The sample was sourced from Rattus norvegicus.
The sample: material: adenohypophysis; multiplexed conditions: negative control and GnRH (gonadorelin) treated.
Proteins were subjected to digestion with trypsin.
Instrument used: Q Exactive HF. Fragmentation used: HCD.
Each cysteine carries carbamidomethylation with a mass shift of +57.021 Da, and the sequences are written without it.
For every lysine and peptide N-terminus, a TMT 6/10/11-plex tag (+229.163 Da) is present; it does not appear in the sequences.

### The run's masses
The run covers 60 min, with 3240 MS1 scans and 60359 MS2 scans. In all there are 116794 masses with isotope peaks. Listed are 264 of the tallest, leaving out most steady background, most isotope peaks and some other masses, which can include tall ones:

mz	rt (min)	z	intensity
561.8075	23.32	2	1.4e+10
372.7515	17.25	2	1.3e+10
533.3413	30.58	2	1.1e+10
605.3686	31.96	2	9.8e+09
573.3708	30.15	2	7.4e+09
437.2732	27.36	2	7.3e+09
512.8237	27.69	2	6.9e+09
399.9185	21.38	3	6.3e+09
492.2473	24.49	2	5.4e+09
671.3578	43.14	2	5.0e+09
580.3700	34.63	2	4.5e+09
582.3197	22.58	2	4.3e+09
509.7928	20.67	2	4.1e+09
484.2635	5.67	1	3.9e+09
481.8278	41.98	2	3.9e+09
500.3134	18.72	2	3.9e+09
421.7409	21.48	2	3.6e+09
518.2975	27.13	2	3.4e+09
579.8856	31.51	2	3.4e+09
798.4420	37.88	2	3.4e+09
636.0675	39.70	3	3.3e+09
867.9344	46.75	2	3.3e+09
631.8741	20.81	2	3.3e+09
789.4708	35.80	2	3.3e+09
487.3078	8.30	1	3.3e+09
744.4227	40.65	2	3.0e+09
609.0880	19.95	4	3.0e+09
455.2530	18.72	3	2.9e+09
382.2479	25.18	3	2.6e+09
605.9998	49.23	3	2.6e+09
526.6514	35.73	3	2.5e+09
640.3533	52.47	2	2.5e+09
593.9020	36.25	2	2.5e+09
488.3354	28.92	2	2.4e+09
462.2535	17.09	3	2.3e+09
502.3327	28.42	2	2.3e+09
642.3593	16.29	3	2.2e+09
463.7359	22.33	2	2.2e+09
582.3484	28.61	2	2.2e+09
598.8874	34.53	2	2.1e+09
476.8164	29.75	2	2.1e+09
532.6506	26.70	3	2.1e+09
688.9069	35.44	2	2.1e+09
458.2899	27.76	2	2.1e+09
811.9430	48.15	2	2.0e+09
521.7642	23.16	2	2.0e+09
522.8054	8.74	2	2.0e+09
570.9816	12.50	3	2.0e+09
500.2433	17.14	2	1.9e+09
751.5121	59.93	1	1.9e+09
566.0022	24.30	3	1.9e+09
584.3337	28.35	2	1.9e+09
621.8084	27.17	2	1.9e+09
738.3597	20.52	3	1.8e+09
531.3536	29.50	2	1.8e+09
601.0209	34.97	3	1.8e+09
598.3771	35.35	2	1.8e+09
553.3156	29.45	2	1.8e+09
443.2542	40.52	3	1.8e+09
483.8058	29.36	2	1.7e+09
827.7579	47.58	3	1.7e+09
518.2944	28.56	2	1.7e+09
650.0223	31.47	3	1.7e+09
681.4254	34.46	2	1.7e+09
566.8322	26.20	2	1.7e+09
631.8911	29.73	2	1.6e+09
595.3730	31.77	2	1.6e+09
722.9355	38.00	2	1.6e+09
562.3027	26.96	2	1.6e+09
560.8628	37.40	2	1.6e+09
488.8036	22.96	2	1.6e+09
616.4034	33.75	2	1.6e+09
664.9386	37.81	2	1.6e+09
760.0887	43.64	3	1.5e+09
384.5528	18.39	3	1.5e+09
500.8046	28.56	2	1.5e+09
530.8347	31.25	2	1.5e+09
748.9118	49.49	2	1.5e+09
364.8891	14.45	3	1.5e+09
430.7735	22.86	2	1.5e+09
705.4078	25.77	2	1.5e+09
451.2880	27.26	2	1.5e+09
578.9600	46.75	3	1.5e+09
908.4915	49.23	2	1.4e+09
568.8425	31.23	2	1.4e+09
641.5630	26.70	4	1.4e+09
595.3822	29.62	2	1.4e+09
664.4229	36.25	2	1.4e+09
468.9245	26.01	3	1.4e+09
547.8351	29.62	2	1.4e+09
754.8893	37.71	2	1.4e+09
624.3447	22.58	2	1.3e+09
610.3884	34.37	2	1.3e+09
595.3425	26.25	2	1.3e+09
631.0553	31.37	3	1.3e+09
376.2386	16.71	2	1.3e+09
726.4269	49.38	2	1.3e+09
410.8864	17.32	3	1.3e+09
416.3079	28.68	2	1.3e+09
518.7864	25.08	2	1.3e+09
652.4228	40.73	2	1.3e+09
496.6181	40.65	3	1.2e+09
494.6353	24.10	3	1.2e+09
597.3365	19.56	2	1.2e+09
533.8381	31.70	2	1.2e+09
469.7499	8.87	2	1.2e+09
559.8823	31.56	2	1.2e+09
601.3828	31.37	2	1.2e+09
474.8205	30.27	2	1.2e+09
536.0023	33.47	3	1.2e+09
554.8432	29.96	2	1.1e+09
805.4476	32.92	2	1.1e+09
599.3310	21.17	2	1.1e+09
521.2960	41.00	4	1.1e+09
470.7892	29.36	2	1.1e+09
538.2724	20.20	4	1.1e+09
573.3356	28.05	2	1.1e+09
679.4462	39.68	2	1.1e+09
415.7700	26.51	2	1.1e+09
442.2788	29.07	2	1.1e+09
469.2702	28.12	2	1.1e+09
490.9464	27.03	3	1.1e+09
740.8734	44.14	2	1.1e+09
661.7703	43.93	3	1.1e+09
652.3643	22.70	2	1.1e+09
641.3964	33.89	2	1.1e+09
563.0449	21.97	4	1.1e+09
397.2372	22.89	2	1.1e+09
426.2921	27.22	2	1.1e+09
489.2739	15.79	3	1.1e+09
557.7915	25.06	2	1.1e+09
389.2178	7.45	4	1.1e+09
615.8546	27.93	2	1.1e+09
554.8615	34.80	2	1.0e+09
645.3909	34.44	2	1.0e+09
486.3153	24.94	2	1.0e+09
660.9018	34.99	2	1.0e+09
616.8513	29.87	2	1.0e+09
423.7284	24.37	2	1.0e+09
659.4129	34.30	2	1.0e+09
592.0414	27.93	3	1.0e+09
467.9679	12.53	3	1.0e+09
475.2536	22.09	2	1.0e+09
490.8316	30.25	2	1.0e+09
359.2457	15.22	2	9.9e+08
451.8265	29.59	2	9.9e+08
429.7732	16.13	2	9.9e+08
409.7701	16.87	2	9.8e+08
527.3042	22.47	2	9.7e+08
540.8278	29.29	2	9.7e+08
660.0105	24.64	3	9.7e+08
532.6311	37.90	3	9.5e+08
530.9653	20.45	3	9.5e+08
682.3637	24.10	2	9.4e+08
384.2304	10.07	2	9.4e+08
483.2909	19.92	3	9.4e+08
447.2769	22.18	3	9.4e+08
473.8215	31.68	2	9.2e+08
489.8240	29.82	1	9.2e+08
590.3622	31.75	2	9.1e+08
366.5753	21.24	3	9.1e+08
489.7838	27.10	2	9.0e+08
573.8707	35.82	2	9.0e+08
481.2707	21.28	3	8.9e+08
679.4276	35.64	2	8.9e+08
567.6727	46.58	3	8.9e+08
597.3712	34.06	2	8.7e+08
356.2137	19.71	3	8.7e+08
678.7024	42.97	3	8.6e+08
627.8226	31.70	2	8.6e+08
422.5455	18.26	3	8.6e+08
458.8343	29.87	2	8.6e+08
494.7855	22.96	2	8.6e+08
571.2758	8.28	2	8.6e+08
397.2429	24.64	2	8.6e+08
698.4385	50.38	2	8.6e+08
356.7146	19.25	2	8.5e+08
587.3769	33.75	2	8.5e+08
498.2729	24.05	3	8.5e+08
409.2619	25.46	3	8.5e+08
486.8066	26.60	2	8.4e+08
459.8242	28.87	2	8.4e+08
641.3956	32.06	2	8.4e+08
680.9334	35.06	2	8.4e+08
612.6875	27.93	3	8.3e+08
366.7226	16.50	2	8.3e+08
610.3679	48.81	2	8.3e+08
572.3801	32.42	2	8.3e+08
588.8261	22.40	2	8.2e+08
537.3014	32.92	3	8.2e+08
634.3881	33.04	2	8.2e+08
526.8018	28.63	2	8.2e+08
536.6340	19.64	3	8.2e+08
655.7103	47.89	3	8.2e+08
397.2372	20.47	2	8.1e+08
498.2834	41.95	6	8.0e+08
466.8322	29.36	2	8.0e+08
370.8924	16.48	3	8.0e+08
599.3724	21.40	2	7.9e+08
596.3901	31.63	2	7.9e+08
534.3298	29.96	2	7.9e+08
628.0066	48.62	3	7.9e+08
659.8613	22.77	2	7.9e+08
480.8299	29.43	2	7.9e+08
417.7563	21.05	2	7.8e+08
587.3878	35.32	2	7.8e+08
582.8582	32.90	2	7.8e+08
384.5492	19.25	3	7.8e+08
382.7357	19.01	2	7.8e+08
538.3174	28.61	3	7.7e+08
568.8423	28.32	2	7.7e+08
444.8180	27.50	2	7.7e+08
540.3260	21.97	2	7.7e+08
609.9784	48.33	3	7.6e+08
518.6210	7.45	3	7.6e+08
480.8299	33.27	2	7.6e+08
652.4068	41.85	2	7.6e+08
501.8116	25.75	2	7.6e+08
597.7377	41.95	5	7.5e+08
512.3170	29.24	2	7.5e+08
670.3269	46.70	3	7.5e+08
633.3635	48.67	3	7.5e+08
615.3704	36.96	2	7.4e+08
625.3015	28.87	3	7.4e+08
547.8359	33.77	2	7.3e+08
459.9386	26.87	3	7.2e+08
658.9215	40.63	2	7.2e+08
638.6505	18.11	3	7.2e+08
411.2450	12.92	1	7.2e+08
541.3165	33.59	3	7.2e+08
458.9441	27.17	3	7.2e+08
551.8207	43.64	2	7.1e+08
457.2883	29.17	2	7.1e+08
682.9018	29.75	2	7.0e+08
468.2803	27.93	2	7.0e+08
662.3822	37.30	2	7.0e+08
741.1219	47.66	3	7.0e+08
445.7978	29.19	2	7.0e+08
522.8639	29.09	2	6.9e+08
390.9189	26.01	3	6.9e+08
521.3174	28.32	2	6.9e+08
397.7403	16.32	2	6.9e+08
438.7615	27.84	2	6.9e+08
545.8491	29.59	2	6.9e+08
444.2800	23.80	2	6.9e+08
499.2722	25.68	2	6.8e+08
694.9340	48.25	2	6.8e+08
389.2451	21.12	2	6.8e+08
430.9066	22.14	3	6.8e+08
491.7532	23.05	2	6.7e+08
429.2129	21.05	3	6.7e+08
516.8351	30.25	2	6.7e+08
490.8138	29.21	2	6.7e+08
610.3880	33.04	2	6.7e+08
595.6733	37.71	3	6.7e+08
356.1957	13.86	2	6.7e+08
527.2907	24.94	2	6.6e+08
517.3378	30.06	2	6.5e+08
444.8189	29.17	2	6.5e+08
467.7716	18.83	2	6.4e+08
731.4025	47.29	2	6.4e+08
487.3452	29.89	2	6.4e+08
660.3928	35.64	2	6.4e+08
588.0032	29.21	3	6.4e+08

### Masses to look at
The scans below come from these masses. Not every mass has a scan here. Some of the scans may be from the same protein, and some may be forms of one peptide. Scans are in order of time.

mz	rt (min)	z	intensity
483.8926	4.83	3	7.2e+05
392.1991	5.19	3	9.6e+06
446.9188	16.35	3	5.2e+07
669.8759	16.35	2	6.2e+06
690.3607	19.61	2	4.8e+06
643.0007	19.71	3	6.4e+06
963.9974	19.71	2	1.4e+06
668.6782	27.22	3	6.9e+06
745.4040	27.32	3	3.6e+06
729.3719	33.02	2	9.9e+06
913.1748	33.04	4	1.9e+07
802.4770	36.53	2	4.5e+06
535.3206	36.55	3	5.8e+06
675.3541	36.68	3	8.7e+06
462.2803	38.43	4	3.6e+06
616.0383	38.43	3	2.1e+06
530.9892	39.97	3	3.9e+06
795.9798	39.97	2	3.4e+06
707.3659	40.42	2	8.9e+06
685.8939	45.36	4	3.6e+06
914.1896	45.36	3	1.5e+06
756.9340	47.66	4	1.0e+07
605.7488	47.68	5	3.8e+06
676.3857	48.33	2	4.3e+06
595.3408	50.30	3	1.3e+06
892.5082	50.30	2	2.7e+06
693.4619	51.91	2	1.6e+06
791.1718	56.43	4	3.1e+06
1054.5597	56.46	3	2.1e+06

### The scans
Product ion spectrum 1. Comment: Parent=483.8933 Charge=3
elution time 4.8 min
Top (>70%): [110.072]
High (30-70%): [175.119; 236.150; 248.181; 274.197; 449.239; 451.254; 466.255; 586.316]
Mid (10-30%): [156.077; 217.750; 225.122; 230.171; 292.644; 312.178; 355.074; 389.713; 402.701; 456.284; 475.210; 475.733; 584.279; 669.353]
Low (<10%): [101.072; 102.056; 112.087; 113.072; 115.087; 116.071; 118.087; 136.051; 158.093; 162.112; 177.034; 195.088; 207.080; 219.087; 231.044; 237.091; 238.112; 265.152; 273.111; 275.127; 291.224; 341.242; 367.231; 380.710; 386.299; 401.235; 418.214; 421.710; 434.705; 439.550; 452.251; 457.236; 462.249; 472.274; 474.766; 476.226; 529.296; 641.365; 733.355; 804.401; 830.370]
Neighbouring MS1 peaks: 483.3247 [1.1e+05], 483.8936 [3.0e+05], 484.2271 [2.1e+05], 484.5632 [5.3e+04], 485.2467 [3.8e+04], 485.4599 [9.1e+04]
Peak annotations: nothing assigned
Top candidate: unknown

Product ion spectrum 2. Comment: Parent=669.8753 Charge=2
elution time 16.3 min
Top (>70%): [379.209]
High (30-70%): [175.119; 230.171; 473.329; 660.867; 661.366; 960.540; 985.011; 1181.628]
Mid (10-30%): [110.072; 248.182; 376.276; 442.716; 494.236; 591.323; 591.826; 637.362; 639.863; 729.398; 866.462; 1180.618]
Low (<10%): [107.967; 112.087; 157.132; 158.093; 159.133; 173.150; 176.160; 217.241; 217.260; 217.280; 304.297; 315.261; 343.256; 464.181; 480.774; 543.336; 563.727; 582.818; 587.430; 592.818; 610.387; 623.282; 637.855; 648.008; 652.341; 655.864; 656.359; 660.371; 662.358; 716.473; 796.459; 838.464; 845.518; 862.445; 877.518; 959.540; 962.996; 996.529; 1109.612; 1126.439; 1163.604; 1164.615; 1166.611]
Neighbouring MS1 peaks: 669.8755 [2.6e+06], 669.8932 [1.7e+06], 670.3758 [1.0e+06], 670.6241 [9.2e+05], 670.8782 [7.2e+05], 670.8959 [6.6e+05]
Peak annotations: {"y1 +R": 175.12, "y3 +GF": 379.21, "y4 +D": 494.24, "y5 +E": 623.28, "b1 +K": 587.43, "b2 +E": 716.47, "b3 +E": 845.52, "b4 +D": 960.54, "b4 2+": 480.77, "b6 2+ +GF": 582.82, "y1-NH3": 158.09, "precursor-H2O 2+": 660.87, "precursor-NH3 2+": 661.37, "imm(R-NH3)": 112.09, "cleaved tag": 230.17}
Top candidate: KEEDGFR
Chance of being right: 95%
Likely co-fragmented peptide: IAEGEHPK, charge 2, m/z 669.89; its peaks: y1 376.28, y2 473.33, b3 543.34, y3 610.39, b5 729.40, b6 866.46, y7 996.53

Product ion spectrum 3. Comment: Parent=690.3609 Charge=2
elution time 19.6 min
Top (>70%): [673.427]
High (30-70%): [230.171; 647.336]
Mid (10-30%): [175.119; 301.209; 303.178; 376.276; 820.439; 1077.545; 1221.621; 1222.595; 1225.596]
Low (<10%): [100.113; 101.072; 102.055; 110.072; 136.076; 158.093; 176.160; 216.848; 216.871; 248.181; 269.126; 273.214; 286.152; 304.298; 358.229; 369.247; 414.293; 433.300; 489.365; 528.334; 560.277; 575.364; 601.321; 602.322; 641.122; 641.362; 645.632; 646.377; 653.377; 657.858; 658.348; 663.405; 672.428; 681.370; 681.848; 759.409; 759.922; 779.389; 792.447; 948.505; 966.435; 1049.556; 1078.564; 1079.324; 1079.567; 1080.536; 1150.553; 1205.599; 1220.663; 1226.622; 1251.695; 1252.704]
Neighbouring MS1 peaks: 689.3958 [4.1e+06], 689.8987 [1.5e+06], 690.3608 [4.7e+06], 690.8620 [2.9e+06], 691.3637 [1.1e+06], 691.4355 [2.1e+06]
Peak annotations: {"y1 +R": 175.12, "y2 +Q": 303.18, "y4 +QE": 560.28, "y7 +NYE": 966.44, "b1 +A": 301.21, "b2 +L": 414.29, "b3 +N": 528.33, "b5 +YE": 820.44, "b6 +Q": 948.51, "b7 +E": 1077.55, "b8 +Q": 1205.60, "y1-NH3": 158.09, "y2-NH3": 286.15, "a1": 273.21, "a5": 792.45, "a7": 1049.56, "precursor-NH3 2+": 681.85, "imm(Q)": 101.07, "imm(E)": 102.06, "imm(Y)": 136.08, "cleaved tag": 230.17}
Top candidate: ALNYEQEQR
Chance of being right: 99%

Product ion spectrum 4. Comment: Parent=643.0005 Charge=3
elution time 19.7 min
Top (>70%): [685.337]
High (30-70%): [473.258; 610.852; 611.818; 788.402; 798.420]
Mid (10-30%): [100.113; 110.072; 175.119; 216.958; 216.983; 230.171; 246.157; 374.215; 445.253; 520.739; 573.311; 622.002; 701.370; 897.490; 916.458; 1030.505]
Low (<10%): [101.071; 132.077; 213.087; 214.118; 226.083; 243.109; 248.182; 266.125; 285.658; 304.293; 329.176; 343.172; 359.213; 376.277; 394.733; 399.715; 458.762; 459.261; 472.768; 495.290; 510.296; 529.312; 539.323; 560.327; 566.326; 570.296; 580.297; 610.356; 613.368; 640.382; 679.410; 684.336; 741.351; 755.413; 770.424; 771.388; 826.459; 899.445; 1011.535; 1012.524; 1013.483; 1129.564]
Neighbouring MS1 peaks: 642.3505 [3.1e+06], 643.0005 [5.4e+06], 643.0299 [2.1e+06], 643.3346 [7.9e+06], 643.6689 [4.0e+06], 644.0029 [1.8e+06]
Peak annotations: {"y1 +R": 175.12, "y2 +A": 246.16, "y3 +Q": 374.22, "y4 +A": 445.25, "y5 +Q": 573.31, "y6 +Q": 701.37, "y7 +S": 788.40, "y8 +Q": 916.46, "y9 +N": 1030.51, "y10 +V": 1129.56, "b1 +E": 359.21, "b2 +N": 473.26, "b4 +PD": 685.34, "b5 +I": 798.42, "b6 +V": 897.49, "b7 +N": 1011.54, "y9-NH3": 1013.48, "a5": 770.42, "PD internal": 213.09, "VN internal": 214.12, "NQ internal": 243.11, "imm(Q)": 101.07, "cleaved tag": 230.17}
Top candidate: ENPDIVNQSQQAQAR
Chance of being right: 99%

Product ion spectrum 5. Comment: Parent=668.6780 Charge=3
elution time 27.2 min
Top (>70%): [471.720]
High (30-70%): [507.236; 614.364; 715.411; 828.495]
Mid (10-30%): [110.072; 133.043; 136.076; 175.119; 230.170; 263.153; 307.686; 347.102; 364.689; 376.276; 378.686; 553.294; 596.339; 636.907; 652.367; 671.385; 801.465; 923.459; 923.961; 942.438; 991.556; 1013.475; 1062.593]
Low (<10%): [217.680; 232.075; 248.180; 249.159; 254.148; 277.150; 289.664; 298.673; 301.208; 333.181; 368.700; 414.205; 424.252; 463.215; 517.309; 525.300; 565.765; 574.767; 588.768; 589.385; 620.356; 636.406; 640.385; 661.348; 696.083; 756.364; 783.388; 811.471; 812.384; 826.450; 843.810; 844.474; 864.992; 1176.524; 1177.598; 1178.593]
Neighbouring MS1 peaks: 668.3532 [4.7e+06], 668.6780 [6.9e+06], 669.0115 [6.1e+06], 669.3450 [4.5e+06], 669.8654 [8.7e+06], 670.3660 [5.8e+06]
Peak annotations: {"y1 +R": 175.12, "y4 +TIQ": 517.31, "y5 +P": 614.36, "y5 2+": 307.69, "y6 +T": 715.41, "y7 +L": 828.50, "y8 +Y": 991.56, "y9 +A": 1062.59, "b2 +GH": 424.25, "b3 +T": 525.30, "b3 2+": 263.15, "b4 +A": 596.34, "b4 2+": 298.67, "b5 +C": 756.36, "b5 2+": 378.69, "b6 2+ +A": 414.21, "b7 +D": 942.44, "b7 2+": 471.72, "b8 +A": 1013.48, "b8 2+": 507.24, "b9 +Y": 1176.52, "b9 2+": 588.77, "y7-NH3": 811.47, "b3-H2O 2+": 254.15, "b4-H2O 2+": 289.66, "AC internal": 232.08, "CAD internal": 347.10, "imm(H)": 110.07, "imm(C(cam))": 133.04, "imm(Y)": 136.08, "cleaved tag": 230.17}
Top candidate: GHTACADAYLTPTIQR
Chance of being right: 99%

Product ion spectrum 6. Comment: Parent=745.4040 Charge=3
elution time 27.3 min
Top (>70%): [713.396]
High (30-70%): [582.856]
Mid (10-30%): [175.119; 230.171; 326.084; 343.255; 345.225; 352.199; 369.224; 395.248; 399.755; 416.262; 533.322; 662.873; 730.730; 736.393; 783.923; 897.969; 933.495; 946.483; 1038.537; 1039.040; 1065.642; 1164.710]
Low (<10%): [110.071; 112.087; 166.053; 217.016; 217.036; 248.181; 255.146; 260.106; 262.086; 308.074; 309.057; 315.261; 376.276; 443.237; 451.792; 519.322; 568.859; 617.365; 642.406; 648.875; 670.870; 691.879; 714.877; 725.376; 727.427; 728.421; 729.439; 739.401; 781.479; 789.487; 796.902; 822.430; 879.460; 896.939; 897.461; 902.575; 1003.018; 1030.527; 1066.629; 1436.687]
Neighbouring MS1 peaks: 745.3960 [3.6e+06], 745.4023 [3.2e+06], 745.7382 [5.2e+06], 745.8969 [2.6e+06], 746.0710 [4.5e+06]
Peak annotations: {"y1 +R": 175.12, "y3 +PP": 369.22, "y7": 725.38, "y8 +P": 822.43, "y9 +G": 879.46, "y15": 1436.69, "y16 2+ +R": 796.90, "y18 2+ +AE": 896.94, "y19 2+ +V": 946.48, "b1 +I": 343.26, "b4 +VAE": 642.41, "b5 2+ +R": 399.76, "b14 2+": 783.92, "b16 2+ +PM": 897.97, "b17 2+ +A": 933.50, "b19 2+ +PP": 1030.53, "y2-NH3": 255.15, "y3-NH3": 352.20, "b5-NH3": 781.48, "a1": 315.26, "precursor-H2O 3+": 739.40, "imm(R-NH3)": 112.09, "cleaved tag": 230.17}
Top candidate: IVAERPGTNSTGPGPMAPPR
Chance of being right: 99%

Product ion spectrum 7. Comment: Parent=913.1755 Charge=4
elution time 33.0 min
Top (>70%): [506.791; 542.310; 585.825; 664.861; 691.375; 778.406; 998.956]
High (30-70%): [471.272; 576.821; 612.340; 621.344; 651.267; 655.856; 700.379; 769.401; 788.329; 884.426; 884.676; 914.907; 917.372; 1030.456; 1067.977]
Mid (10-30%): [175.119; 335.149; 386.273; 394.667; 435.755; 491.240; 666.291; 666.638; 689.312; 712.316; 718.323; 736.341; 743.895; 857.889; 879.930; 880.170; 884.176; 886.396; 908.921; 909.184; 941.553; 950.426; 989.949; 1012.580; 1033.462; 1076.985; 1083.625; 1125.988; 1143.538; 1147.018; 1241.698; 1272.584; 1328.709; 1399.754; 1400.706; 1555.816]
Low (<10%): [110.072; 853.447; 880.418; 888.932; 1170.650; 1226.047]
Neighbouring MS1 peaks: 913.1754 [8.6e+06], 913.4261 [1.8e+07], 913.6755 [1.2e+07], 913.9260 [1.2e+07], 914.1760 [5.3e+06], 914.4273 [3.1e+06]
Peak annotations: {"y1 +R": 175.12, "y2 +C": 335.15, "y4 +GV": 491.24, "y5 +C": 651.27, "y6 +H": 788.33, "y6 2+": 394.67, "y7 +E": 917.37, "y8 +L": 1030.46, "y9 +L": 1143.54, "y10 +E": 1272.58, "y12 2+ +AQ": 736.34, "y15 2+ +GGE": 857.89, "y16 2+ +G": 886.40, "y17 2+ +G": 914.91, "y18 2+ +A": 950.43, "y19 2+ +P": 998.96, "b1 +R": 386.27, "b7 2+": 435.76, "b8 2+ +A": 471.27, "b9 +A": 1012.58, "b9 2+": 506.79, "b10 +A": 1083.63, "b10 2+": 542.31, "b11 +S": 1170.65, "b11 2+": 585.83, "b12 2+ +A": 621.34, "b13 +S": 1328.71, "b13 2+": 664.86, "b14 +A": 1399.75, "b14 2+": 700.38, "b15 2+ +S": 743.90, "y19-H2O 2+": 989.95, "y20-H3PO4 2+": 1033.46, "y21-H3PO4 2+": 1076.99, "b11-H2O 2+": 576.82, "b12-H2O 2+": 612.34, "b13-H2O 2+": 655.86, "b14-H2O 2+": 691.38, "b16-H3PO4": 1555.82, "b16-H3PO4 2+": 778.41, "precursor-NH3 4+": 908.92, "imm(H)": 110.07}
Top candidate: RPAASSAAAASASASS[Phospho]PAGGGGEAQELLEHCGVCR
Chance of being right: 99%

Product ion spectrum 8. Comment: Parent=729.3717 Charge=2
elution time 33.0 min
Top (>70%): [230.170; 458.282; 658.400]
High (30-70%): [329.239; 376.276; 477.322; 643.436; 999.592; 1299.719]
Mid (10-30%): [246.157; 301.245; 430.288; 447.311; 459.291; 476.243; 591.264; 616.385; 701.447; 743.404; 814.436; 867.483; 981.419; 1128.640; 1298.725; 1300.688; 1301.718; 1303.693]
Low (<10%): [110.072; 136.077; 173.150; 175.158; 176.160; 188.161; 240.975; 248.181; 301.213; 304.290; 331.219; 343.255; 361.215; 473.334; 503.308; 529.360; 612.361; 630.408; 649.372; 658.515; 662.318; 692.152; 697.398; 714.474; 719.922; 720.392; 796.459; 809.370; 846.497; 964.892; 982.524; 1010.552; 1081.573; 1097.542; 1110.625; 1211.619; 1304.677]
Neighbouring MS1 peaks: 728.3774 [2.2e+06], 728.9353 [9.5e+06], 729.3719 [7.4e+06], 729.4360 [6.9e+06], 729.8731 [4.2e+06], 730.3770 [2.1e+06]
Peak annotations: {"y1 +K": 376.28, "y2 +T": 477.32, "y4 +GD": 649.37, "y6 +AF": 867.48, "y8 +N[Deamidated]D": 1097.54, "b1 +M": 361.22, "b2 +N[Deamidated]": 476.24, "b3 +D": 591.26, "b5 +AF": 809.37, "b7 +GD": 981.42, "cleaved tag": 230.17}
Top candidate: MN[Deamidated]DAFGDTK
Chance of being right: 99%

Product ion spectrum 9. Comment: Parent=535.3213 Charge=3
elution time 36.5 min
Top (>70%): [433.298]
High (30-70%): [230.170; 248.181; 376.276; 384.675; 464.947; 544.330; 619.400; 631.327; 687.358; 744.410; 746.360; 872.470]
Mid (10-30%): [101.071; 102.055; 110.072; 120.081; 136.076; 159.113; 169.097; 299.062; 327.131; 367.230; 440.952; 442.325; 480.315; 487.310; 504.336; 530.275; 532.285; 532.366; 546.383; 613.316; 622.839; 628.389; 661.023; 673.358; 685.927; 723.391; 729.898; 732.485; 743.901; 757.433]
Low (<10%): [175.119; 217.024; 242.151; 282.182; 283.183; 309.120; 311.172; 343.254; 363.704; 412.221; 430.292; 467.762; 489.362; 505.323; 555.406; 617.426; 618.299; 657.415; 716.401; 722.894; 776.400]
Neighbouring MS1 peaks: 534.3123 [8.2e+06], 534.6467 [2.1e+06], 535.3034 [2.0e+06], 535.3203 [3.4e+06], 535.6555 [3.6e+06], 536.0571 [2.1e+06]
Peak annotations: {"y1 +K": 376.28, "y2 +G": 433.30, "y3 +V": 532.37, "y4 +S": 619.40, "y5 +I": 732.49, "b3 +NGE": 530.28, "b4 +T": 631.33, "b5 +L": 744.41, "b6 +Q": 872.47, "b4-H2O": 613.32, "imm(Q)": 101.07, "imm(E)": 102.06, "cleaved tag": 230.17}
Top candidate: NGETLQISVGK
Chance of being right: 99%

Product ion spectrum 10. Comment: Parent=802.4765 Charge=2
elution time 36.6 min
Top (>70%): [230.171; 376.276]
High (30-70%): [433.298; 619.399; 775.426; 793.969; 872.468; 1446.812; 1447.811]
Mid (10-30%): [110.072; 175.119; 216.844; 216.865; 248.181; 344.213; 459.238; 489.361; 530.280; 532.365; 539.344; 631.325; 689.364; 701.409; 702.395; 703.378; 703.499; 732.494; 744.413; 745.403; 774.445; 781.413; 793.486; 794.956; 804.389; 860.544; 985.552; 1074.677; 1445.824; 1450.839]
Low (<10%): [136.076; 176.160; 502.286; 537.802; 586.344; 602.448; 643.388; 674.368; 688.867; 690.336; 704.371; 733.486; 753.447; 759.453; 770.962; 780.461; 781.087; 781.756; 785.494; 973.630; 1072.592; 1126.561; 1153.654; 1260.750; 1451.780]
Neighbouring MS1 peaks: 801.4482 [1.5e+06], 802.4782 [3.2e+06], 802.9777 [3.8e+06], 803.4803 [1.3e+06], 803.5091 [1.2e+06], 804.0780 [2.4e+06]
Same neutral mass as scan 9, in a different charge state and at about the same time. Recurring here: that scan's b4, b5, b6, y1, y2, y3, y4 and y5.
Peak annotations: {"y1 +K": 376.28, "y2 +G": 433.30, "y3 +V": 532.37, "y4 +S": 619.40, "y5 +I": 732.49, "y6 +Q": 860.54, "y7 +L": 973.63, "y8 +T": 1074.68, "y10 +GE": 1260.75, "b1 +N": 344.21, "b3 +GE": 530.28, "b4 +T": 631.33, "b5 +L": 744.41, "b6 +Q": 872.47, "b7 +I": 985.55, "b8 +S": 1072.59, "b9-H2O": 1153.65, "a3": 502.29, "precursor-NH3 2+": 793.97, "cleaved tag": 230.17}
Top candidate: NGETLQISVGK
Chance of being right: 99%

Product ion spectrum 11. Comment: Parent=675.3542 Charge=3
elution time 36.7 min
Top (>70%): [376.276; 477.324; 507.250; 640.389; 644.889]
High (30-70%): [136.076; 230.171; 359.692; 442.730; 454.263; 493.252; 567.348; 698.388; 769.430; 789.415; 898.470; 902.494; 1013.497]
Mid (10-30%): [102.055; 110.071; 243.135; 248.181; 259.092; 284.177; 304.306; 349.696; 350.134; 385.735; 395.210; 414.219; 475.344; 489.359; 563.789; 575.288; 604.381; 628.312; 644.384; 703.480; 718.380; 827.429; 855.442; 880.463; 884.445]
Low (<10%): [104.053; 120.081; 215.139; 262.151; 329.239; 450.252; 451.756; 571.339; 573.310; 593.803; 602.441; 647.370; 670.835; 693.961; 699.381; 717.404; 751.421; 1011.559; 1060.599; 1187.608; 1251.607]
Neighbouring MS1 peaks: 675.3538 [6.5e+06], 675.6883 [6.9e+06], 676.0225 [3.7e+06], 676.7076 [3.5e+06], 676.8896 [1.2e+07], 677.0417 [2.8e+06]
Peak annotations: {"y1 +K": 376.28, "y2 +T": 477.32, "y3 +Y": 640.39, "y4 +E": 769.43, "y5 +E": 898.47, "y6 +L": 1011.56, "b2 +SH": 454.26, "b3 +L": 567.35, "b3 2+": 284.18, "b4 +M": 698.39, "b4 2+": 349.70, "b5 +E": 827.43, "b5 2+": 414.22, "b6 +G": 884.45, "b6 2+": 442.73, "b7 +E": 1013.50, "b7 2+": 507.25, "b8 2+ +L": 563.79, "b9 2+ +E": 628.31, "y4-H2O": 751.42, "y5-H2O": 880.46, "EL-CO internal": 215.14, "EL internal": 243.14, "EE internal": 259.09, "imm(E)": 102.06, "imm(M)": 104.05, "imm(H)": 110.07, "imm(Y)": 136.08, "cleaved tag": 230.17}
Top candidate: SHLMEGELEEYTK
Chance of being right: 99%

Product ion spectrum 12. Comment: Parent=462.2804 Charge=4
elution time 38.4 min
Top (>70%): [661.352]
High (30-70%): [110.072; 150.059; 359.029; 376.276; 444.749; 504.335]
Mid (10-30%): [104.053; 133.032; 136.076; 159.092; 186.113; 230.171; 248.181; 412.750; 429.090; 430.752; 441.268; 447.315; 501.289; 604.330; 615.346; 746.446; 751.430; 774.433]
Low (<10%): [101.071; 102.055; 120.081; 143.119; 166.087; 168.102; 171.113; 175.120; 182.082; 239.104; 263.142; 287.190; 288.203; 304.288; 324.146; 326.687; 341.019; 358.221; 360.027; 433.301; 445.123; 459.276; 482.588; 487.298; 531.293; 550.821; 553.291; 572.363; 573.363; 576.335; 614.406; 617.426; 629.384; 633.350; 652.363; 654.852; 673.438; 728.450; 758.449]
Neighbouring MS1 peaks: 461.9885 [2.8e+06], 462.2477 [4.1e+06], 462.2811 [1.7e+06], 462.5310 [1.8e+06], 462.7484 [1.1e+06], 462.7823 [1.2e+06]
Peak annotations: {"y1 +K": 376.28, "y2 +A": 447.32, "y3 +G": 504.34, "y4 +L": 617.43, "b3 +AHD": 553.29, "b4 +V": 652.36, "b4 2+": 326.69, "b5 +V": 751.43, "b6 2+ +H": 444.75, "b7 2+ +L": 501.29, "b8 2+ +V": 550.82, "b9 2+ +E": 615.35, "y5-H2O": 728.45, "imm(E)": 102.06, "imm(H)": 110.07, "cleaved tag": 230.17}
Top candidate: AHDVVHLVELGAK
Chance of being right: 99%

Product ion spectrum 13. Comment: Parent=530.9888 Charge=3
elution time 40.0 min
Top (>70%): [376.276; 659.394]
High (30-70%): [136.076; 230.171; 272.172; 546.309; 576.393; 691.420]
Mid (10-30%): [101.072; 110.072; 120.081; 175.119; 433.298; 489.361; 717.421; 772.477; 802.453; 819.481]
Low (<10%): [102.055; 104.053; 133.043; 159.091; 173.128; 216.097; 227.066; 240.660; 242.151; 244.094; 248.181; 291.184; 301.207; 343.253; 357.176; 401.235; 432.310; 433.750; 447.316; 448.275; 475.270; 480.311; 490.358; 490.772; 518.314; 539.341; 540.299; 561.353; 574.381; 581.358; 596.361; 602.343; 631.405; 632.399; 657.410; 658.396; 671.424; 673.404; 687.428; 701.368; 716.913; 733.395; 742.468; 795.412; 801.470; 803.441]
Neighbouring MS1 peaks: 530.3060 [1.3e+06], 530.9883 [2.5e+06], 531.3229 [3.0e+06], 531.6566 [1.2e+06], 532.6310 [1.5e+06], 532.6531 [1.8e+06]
Peak annotations: {"y1 +K": 376.28, "y2 +L": 489.36, "y3 +S": 576.39, "y4 +D": 691.42, "y5 +Q": 819.48, "b1 +A": 301.21, "b3 +SS": 475.27, "b4 +A": 546.31, "b5 +L": 659.39, "b6 +I": 772.48, "y4-H2O": 673.40, "y5-H2O": 801.47, "y5-NH3": 802.45, "y5-H2O 2+": 401.24, "a4": 518.31, "QD-CO internal": 216.10, "IQ internal": 242.15, "QD internal": 244.09, "IQD internal": 357.18, "imm(Q)": 101.07, "cleaved tag": 230.17}
Top candidate: ASSALIQDSLK
Chance of being right: 99%

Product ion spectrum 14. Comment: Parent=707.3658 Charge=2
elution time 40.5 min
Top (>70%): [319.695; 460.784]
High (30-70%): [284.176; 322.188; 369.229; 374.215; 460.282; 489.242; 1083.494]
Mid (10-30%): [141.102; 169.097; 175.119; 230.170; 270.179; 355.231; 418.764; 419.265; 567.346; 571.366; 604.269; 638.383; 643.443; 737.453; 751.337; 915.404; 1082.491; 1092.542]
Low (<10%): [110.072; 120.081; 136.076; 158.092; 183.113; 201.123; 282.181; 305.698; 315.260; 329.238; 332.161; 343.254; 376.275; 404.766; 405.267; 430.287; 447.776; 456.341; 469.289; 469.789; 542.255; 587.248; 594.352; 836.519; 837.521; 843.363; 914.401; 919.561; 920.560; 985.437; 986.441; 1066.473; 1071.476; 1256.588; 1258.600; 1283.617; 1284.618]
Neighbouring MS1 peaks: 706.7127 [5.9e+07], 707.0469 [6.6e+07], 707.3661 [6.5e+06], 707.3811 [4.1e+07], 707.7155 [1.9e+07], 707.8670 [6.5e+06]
Peak annotations: {"y1 +R": 175.12, "y2 +F": 322.19, "y6": 843.36, "y8 +ID": 1071.48, "b1 +I": 343.25, "b2 +I": 456.34, "b3 +D": 571.37, "b7": 1092.54, "y1-NH3": 158.09, "a1": 315.26, "imm(F)": 120.08, "imm(Y)": 136.08, "cleaved tag": 230.17}
Top candidate: IIDYNEDFR
Chance of being right: 90%

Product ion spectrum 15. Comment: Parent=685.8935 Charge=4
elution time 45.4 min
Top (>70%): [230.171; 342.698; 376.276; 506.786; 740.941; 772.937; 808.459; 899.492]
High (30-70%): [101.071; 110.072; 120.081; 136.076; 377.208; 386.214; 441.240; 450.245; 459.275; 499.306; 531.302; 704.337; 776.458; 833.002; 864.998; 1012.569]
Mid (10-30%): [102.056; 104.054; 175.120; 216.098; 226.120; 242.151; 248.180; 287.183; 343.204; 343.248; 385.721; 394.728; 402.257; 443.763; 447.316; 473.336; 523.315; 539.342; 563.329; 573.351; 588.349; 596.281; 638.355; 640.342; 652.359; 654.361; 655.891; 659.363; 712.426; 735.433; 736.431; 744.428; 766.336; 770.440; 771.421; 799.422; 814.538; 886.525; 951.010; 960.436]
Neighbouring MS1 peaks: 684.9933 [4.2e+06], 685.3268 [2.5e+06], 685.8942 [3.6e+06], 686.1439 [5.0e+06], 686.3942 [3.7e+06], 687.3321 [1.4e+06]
Peak annotations: {"y1 +R": 175.12, "y6": 704.34, "y7 2+ +K": 531.30, "y9 2+ +VD": 638.36, "y11 2+ +IV": 744.43, "y12 2+ +G": 772.94, "y13 2+ +A": 808.46, "y14 2+ +L": 865.00, "b2 +TA": 402.26, "b3 +G": 459.28, "b6 +PQS": 771.42, "b7 +Q": 899.49, "b8 +L": 1012.57, "y6-CH4SO": 640.34, "y7-CH4SO 2+": 499.31, "y11-CH4SO 2+": 712.43, "y11-H2O 2+": 735.43, "y12-CH4SO 2+": 740.94, "y13-CH4SO 2+": 776.46, "y14-CH4SO 2+": 833.00, "AGP internal": 226.12, "LAG internal": 242.15, "imm(Q)": 101.07, "imm(M)": 104.05, "cleaved tag": 230.17}
Top candidate: TAGPQSQLLAGIVVDKPPSTM[Oxidation]R
Chance of being right: 99%

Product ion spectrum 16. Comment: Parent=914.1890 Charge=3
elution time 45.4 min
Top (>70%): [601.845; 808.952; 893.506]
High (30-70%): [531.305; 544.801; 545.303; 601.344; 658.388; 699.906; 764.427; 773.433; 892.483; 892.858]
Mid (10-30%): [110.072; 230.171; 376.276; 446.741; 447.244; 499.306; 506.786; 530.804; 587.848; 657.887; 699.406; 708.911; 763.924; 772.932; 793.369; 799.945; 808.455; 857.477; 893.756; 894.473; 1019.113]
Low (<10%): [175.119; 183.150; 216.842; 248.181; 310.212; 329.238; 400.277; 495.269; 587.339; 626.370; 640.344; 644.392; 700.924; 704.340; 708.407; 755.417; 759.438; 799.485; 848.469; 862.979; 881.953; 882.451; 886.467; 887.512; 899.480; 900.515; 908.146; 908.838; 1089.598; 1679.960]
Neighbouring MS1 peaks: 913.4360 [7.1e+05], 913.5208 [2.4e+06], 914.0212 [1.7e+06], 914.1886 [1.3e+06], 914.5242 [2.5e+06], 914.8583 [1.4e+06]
The same neutral mass as scan 15, in a different charge state and at about the same time. Recurring here: that scan's b7, y1, y6, y7 2+, y12 2+ and y13 2+.
Peak annotations: {"y1 +R": 175.12, "y6": 704.34, "y7 2+ +K": 531.31, "y12 2+": 772.93, "y13 2+ +A": 808.46, "b7": 899.48, "b15": 1679.96, "b16 2+ +K": 1019.11, "y6-CH4SO": 640.34, "y7-CH4SO 2+": 499.31, "y12-H2O 2+": 763.92, "y12-NH3 2+": 764.43, "y13-NH3 2+": 799.95, "b7-NH3": 882.45, "precursor-CH4SO 3+": 892.86, "cleaved tag": 230.17}
Top candidate: TAGPQSQLLAGIVVDKPPSTM[Oxidation]R
Chance of being right: 90%

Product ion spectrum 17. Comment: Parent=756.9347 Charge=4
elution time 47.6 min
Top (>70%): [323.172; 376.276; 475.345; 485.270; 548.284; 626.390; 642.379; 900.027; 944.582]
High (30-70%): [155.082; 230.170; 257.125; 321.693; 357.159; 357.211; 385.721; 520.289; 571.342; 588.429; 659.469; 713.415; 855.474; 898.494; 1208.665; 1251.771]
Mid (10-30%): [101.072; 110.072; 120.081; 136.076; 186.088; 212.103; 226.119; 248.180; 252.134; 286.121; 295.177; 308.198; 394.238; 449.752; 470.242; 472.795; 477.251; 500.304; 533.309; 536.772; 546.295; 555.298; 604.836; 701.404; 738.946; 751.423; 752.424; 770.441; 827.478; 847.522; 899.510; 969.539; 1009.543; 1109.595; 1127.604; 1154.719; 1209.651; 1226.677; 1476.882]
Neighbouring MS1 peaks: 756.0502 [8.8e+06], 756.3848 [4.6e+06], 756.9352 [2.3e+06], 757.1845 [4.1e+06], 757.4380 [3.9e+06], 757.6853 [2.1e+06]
Peak annotations: {"y1 +K": 376.28, "y2 +V": 475.35, "y3 +I": 588.43, "y4 +A": 659.47, "y6 +GM": 847.52, "y7 +P": 944.58, "y7 2+": 472.80, "y9 +PL": 1154.72, "y10 +P": 1251.77, "y10 2+": 626.39, "y13 +PGA": 1476.88, "y13 2+": 738.95, "y17 2+": 900.03, "b4": 500.30, "b5 +A": 571.34, "b6 +A": 642.38, "b7 +A": 713.42, "b8 +G": 770.44, "b9 +Q": 898.49, "b10 +A": 969.54, "b12 +GT": 1127.60, "b13 +V": 1226.68, "b12-H2O": 1109.60, "b13-H2O": 1208.67, "b13-NH3": 1209.65, "PG internal": 155.08, "GQ internal": 186.09, "PGA internal": 226.12, "PPG internal": 252.13, "AGQ internal": 257.13, "PGM internal": 286.12, "PPL internal": 308.20, "PPGA internal": 323.17, "PGMA internal": 357.16, "PGMAI internal": 470.24, "PGAPPL internal": 533.31, "imm(Q)": 101.07, "cleaved tag": 230.17}
Top candidate: GAAAAAAGQAGTVPPGAPGAPPLPGMAIVK
Chance of being right: 99%

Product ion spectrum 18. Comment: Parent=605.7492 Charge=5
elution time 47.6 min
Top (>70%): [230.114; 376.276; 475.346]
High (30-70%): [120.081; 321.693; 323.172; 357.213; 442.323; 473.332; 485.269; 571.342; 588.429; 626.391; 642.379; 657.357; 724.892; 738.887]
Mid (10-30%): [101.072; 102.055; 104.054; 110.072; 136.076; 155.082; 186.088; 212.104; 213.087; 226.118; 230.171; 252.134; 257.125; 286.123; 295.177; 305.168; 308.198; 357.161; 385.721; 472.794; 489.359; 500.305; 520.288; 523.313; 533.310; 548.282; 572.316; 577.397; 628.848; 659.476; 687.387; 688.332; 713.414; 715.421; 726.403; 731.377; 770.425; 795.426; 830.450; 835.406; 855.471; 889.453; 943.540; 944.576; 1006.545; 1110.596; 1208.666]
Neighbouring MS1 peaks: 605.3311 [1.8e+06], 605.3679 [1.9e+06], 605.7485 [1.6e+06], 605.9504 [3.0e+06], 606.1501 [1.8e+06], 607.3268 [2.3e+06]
The same neutral mass as scan 17, at another charge and at about the same time. The peaks in common include scan 17's b7, y1, y2, y3, y4, y7, y7 2+ and y10 2+.
Peak annotations: {"y1 +K": 376.28, "y2 +V": 475.35, "y3 +I": 588.43, "y4 +A": 659.48, "y7 +PGM": 944.58, "y7 2+": 472.79, "y10 2+ +PPL": 626.39, "b4": 500.31, "b5 +A": 571.34, "b6 +A": 642.38, "b7 +A": 713.41, "b13-H2O": 1208.67, "AGT-H2O internal": 212.10, "PGA internal": 226.12, "AGT internal": 230.11, "PPG internal": 252.13, "AGQ internal": 257.13, "PGM internal": 286.12, "PPL internal": 308.20, "PPGA internal": 323.17, "PGMA internal": 357.16, "PGAPPL internal": 533.31, "imm(Q)": 101.07, "imm(M)": 104.05, "cleaved tag": 230.17}
Top candidate: GAAAAAAGQAGTVPPGAPGAPPLPGMAIVK
Chance of being right: 90%

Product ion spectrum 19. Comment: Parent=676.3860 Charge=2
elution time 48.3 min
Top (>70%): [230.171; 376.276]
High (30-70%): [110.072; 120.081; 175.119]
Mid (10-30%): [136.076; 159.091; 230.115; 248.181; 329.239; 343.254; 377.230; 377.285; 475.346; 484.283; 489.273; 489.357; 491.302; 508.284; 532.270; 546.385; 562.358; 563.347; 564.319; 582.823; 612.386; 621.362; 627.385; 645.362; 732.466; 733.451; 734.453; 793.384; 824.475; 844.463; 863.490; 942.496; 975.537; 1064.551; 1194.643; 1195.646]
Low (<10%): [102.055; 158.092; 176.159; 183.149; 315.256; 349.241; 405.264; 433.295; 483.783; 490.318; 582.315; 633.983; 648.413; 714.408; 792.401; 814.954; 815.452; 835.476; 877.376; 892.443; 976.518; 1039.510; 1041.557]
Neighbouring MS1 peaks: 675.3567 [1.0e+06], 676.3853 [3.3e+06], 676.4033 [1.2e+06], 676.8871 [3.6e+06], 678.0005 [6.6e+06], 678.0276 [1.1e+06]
Peak annotations: {"y1 +R": 175.12, "y5": 489.27, "y9": 975.54, "b2 +FM": 508.28, "b3 +L": 621.36, "b4 +L": 734.45, "b5 +E": 863.49, "b8 +SGG": 1064.55, "y1-NH3": 158.09, "a1": 349.24, "imm(E)": 102.06, "imm(F)": 120.08, "cleaved tag": 230.17}
Top candidate: FMLLESGGLR
Chance of being right: 99%

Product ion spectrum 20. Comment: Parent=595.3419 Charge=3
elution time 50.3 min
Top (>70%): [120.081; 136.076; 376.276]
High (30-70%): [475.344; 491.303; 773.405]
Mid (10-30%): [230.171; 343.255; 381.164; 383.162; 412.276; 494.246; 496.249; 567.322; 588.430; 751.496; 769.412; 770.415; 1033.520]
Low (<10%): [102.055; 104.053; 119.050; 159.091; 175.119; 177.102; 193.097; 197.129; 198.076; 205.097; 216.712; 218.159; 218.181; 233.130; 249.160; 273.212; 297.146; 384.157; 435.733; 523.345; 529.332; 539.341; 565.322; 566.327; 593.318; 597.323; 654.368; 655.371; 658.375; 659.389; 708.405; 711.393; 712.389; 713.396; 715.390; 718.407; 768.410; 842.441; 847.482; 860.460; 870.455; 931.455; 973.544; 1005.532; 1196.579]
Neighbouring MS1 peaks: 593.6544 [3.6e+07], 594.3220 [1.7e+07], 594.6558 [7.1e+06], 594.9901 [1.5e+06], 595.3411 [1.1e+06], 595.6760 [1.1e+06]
Peak annotations: {"y1 +K": 376.28, "y2 +V": 475.34, "y3 +L": 588.43, "y4 +Y": 751.50, "b1 +L": 343.26, "b2 +W": 529.33, "b3 +E": 658.38, "b4 +D": 773.41, "b5 +P": 870.46, "b6 +Y": 1033.52, "b7 +Y": 1196.58, "imm(E)": 102.06, "imm(Y)": 136.08, "imm(W)": 159.09, "cleaved tag": 230.17}
Top candidate: LWEDPYYLVK
Chance of being right: 99%

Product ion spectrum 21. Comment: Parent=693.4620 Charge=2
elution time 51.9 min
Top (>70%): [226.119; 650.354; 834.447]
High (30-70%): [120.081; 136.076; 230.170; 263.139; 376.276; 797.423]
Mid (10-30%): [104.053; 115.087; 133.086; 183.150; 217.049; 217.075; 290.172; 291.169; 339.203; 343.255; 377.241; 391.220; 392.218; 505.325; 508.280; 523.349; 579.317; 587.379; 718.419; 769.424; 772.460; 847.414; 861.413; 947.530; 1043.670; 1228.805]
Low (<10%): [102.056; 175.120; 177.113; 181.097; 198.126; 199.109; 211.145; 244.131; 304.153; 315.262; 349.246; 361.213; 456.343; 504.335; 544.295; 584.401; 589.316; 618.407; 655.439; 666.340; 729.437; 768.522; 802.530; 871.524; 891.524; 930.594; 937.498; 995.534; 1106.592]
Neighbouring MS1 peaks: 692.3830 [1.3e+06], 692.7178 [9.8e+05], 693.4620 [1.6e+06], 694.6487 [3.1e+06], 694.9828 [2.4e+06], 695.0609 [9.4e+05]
Peak annotations: {"y1 +K": 376.28, "y2 +E": 505.33, "y3 +L": 618.41, "y5 +AL": 802.53, "y6 +Q": 930.59, "y7 +L": 1043.67, "b1 +I": 343.26, "b2 +L": 456.34, "b3 +Q": 584.40, "b4 +A": 655.44, "b5 +L": 768.52, "a1": 315.26, "imm(E)": 102.06, "cleaved tag": 230.17}
Top candidate: ILQALLEK
Chance of being right: 90%

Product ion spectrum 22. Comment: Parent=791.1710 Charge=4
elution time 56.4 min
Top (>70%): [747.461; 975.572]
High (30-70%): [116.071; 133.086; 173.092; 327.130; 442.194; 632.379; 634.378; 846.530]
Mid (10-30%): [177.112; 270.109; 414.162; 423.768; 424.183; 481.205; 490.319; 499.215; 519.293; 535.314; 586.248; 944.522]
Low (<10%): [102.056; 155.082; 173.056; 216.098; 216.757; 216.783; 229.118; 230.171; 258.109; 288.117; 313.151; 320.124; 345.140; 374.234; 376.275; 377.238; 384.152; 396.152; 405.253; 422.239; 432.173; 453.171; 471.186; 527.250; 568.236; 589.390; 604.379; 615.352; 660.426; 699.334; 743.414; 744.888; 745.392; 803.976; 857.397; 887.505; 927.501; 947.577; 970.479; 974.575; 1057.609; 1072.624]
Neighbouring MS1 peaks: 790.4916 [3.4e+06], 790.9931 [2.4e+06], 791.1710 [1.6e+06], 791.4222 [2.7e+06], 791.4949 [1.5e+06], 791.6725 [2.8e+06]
Peak annotations: {"y1 +P": 116.07, "y2 +G": 173.09, "y3 +D": 288.12, "y4 +G": 345.14, "y5 +P": 442.19, "y6 +G": 499.22, "y7 +S": 586.25, "y8 +L": 699.33, "b1 +F": 377.24, "b3 +SA": 535.31, "b4 +V": 634.38, "b5 +L": 747.46, "b6 +V": 846.53, "b7 +E": 975.57, "b8 +P": 1072.62, "y2-H2O": 155.08, "y3-H2O": 270.11, "y4-H2O": 327.13, "y5-H2O": 424.18, "y6-H2O": 481.21, "y7-H2O": 568.24, "a7": 947.58, "GD internal": 173.06, "SQ internal": 216.10, "VE internal": 229.12, "QE internal": 258.11, "PSAG internal": 313.15, "PPPL internal": 405.25, "PPLN internal": 422.24, "SSQE internal": 432.17, "PPPLN internal": 519.29, "PPPLNL internal": 632.38, "imm(E)": 102.06, "cleaved tag": 230.17}
Top candidate: FSAVLVEPPPLNLPSAGLSSQELSGPGDGP
Chance of being right: 99%

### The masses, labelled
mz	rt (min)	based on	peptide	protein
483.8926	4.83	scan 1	unknown	-
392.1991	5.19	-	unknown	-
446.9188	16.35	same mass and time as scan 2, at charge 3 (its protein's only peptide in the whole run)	KEEDGFR	Custos (rests on one peptide)
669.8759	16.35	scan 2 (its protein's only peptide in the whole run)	KEEDGFR	Custos (rests on one peptide)
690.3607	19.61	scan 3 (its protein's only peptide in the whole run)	ALNYEQEQR	Osbp2 (rests on one peptide)
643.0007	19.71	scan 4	ENPDIVNQSQQAQAR	Arih2
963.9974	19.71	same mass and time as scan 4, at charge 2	ENPDIVNQSQQAQAR	Arih2
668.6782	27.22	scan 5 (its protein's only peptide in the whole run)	GHTACADAYLTPTIQR	Oplah (rests on one peptide)
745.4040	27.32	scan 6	IVAERPGTNSTGPGPMAPPR	Trim28
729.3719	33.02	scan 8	MN[Deamidated]DAFGDTK	Trim28
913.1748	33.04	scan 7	RPAASSAAAASASASS[Phospho]PAGGGGEAQELLEHCGVCR	Trim28
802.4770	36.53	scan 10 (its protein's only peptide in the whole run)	NGETLQISVGK	Tmx4 (rests on one peptide)
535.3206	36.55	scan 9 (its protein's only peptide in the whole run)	NGETLQISVGK	Tmx4 (rests on one peptide)
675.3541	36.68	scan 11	SHLMEGELEEYTK	Add3
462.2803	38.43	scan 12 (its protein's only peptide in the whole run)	AHDVVHLVELGAK	Nudt18 (rests on one peptide)
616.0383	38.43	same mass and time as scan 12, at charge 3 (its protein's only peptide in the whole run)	AHDVVHLVELGAK	Nudt18 (rests on one peptide)
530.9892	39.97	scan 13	ASSALIQDSLK	Dync2h1
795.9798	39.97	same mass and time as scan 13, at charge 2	ASSALIQDSLK	Dync2h1
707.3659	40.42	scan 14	IIDYNEDFR	Dync2h1
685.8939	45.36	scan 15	TAGPQSQLLAGIVVDKPPSTM[Oxidation]R	Add3
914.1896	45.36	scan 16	TAGPQSQLLAGIVVDKPPSTM[Oxidation]R	Add3
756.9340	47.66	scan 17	GAAAAAAGQAGTVPPGAPGAPPLPGMAIVK	Trim28
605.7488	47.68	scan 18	GAAAAAAGQAGTVPPGAPGAPPLPGMAIVK	Trim28
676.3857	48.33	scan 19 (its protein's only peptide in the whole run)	FMLLESGGLR	Sdk1 (rests on one peptide)
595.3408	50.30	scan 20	LWEDPYYLVK	Dync2h1
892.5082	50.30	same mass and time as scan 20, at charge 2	LWEDPYYLVK	Dync2h1
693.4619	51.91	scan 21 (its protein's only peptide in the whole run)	ILQALLEK	Tchp (rests on one peptide)
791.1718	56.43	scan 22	FSAVLVEPPPLNLPSAGLSSQELSGPGDGP	Trim28
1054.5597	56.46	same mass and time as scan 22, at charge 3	FSAVLVEPPPLNLPSAGLSSQELSGPGDGP	Trim28

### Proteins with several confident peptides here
- Scans 6, 7, 8, 17, 18 and 22: 5 peptides of Transcription intermediary factor 1-beta (Trim28, O08629). These scans cover residues 37-71, 410-429, 526-555 and 797-835 of its 835 residues.
- Scans 11, 15 and 16: 2 peptides of Gamma-adducin (Add3, Q62847). These scans cover residues 518-539 and 555-567 of its 705 residues.
- Scans 13, 14 and 20: 3 peptides of Cytoplasmic dynein 2 heavy chain 1 (Dync2h1, Q9JJ79). These scans cover residues 272-281, 3358-3366 and 3465-3475 of its 4306 residues.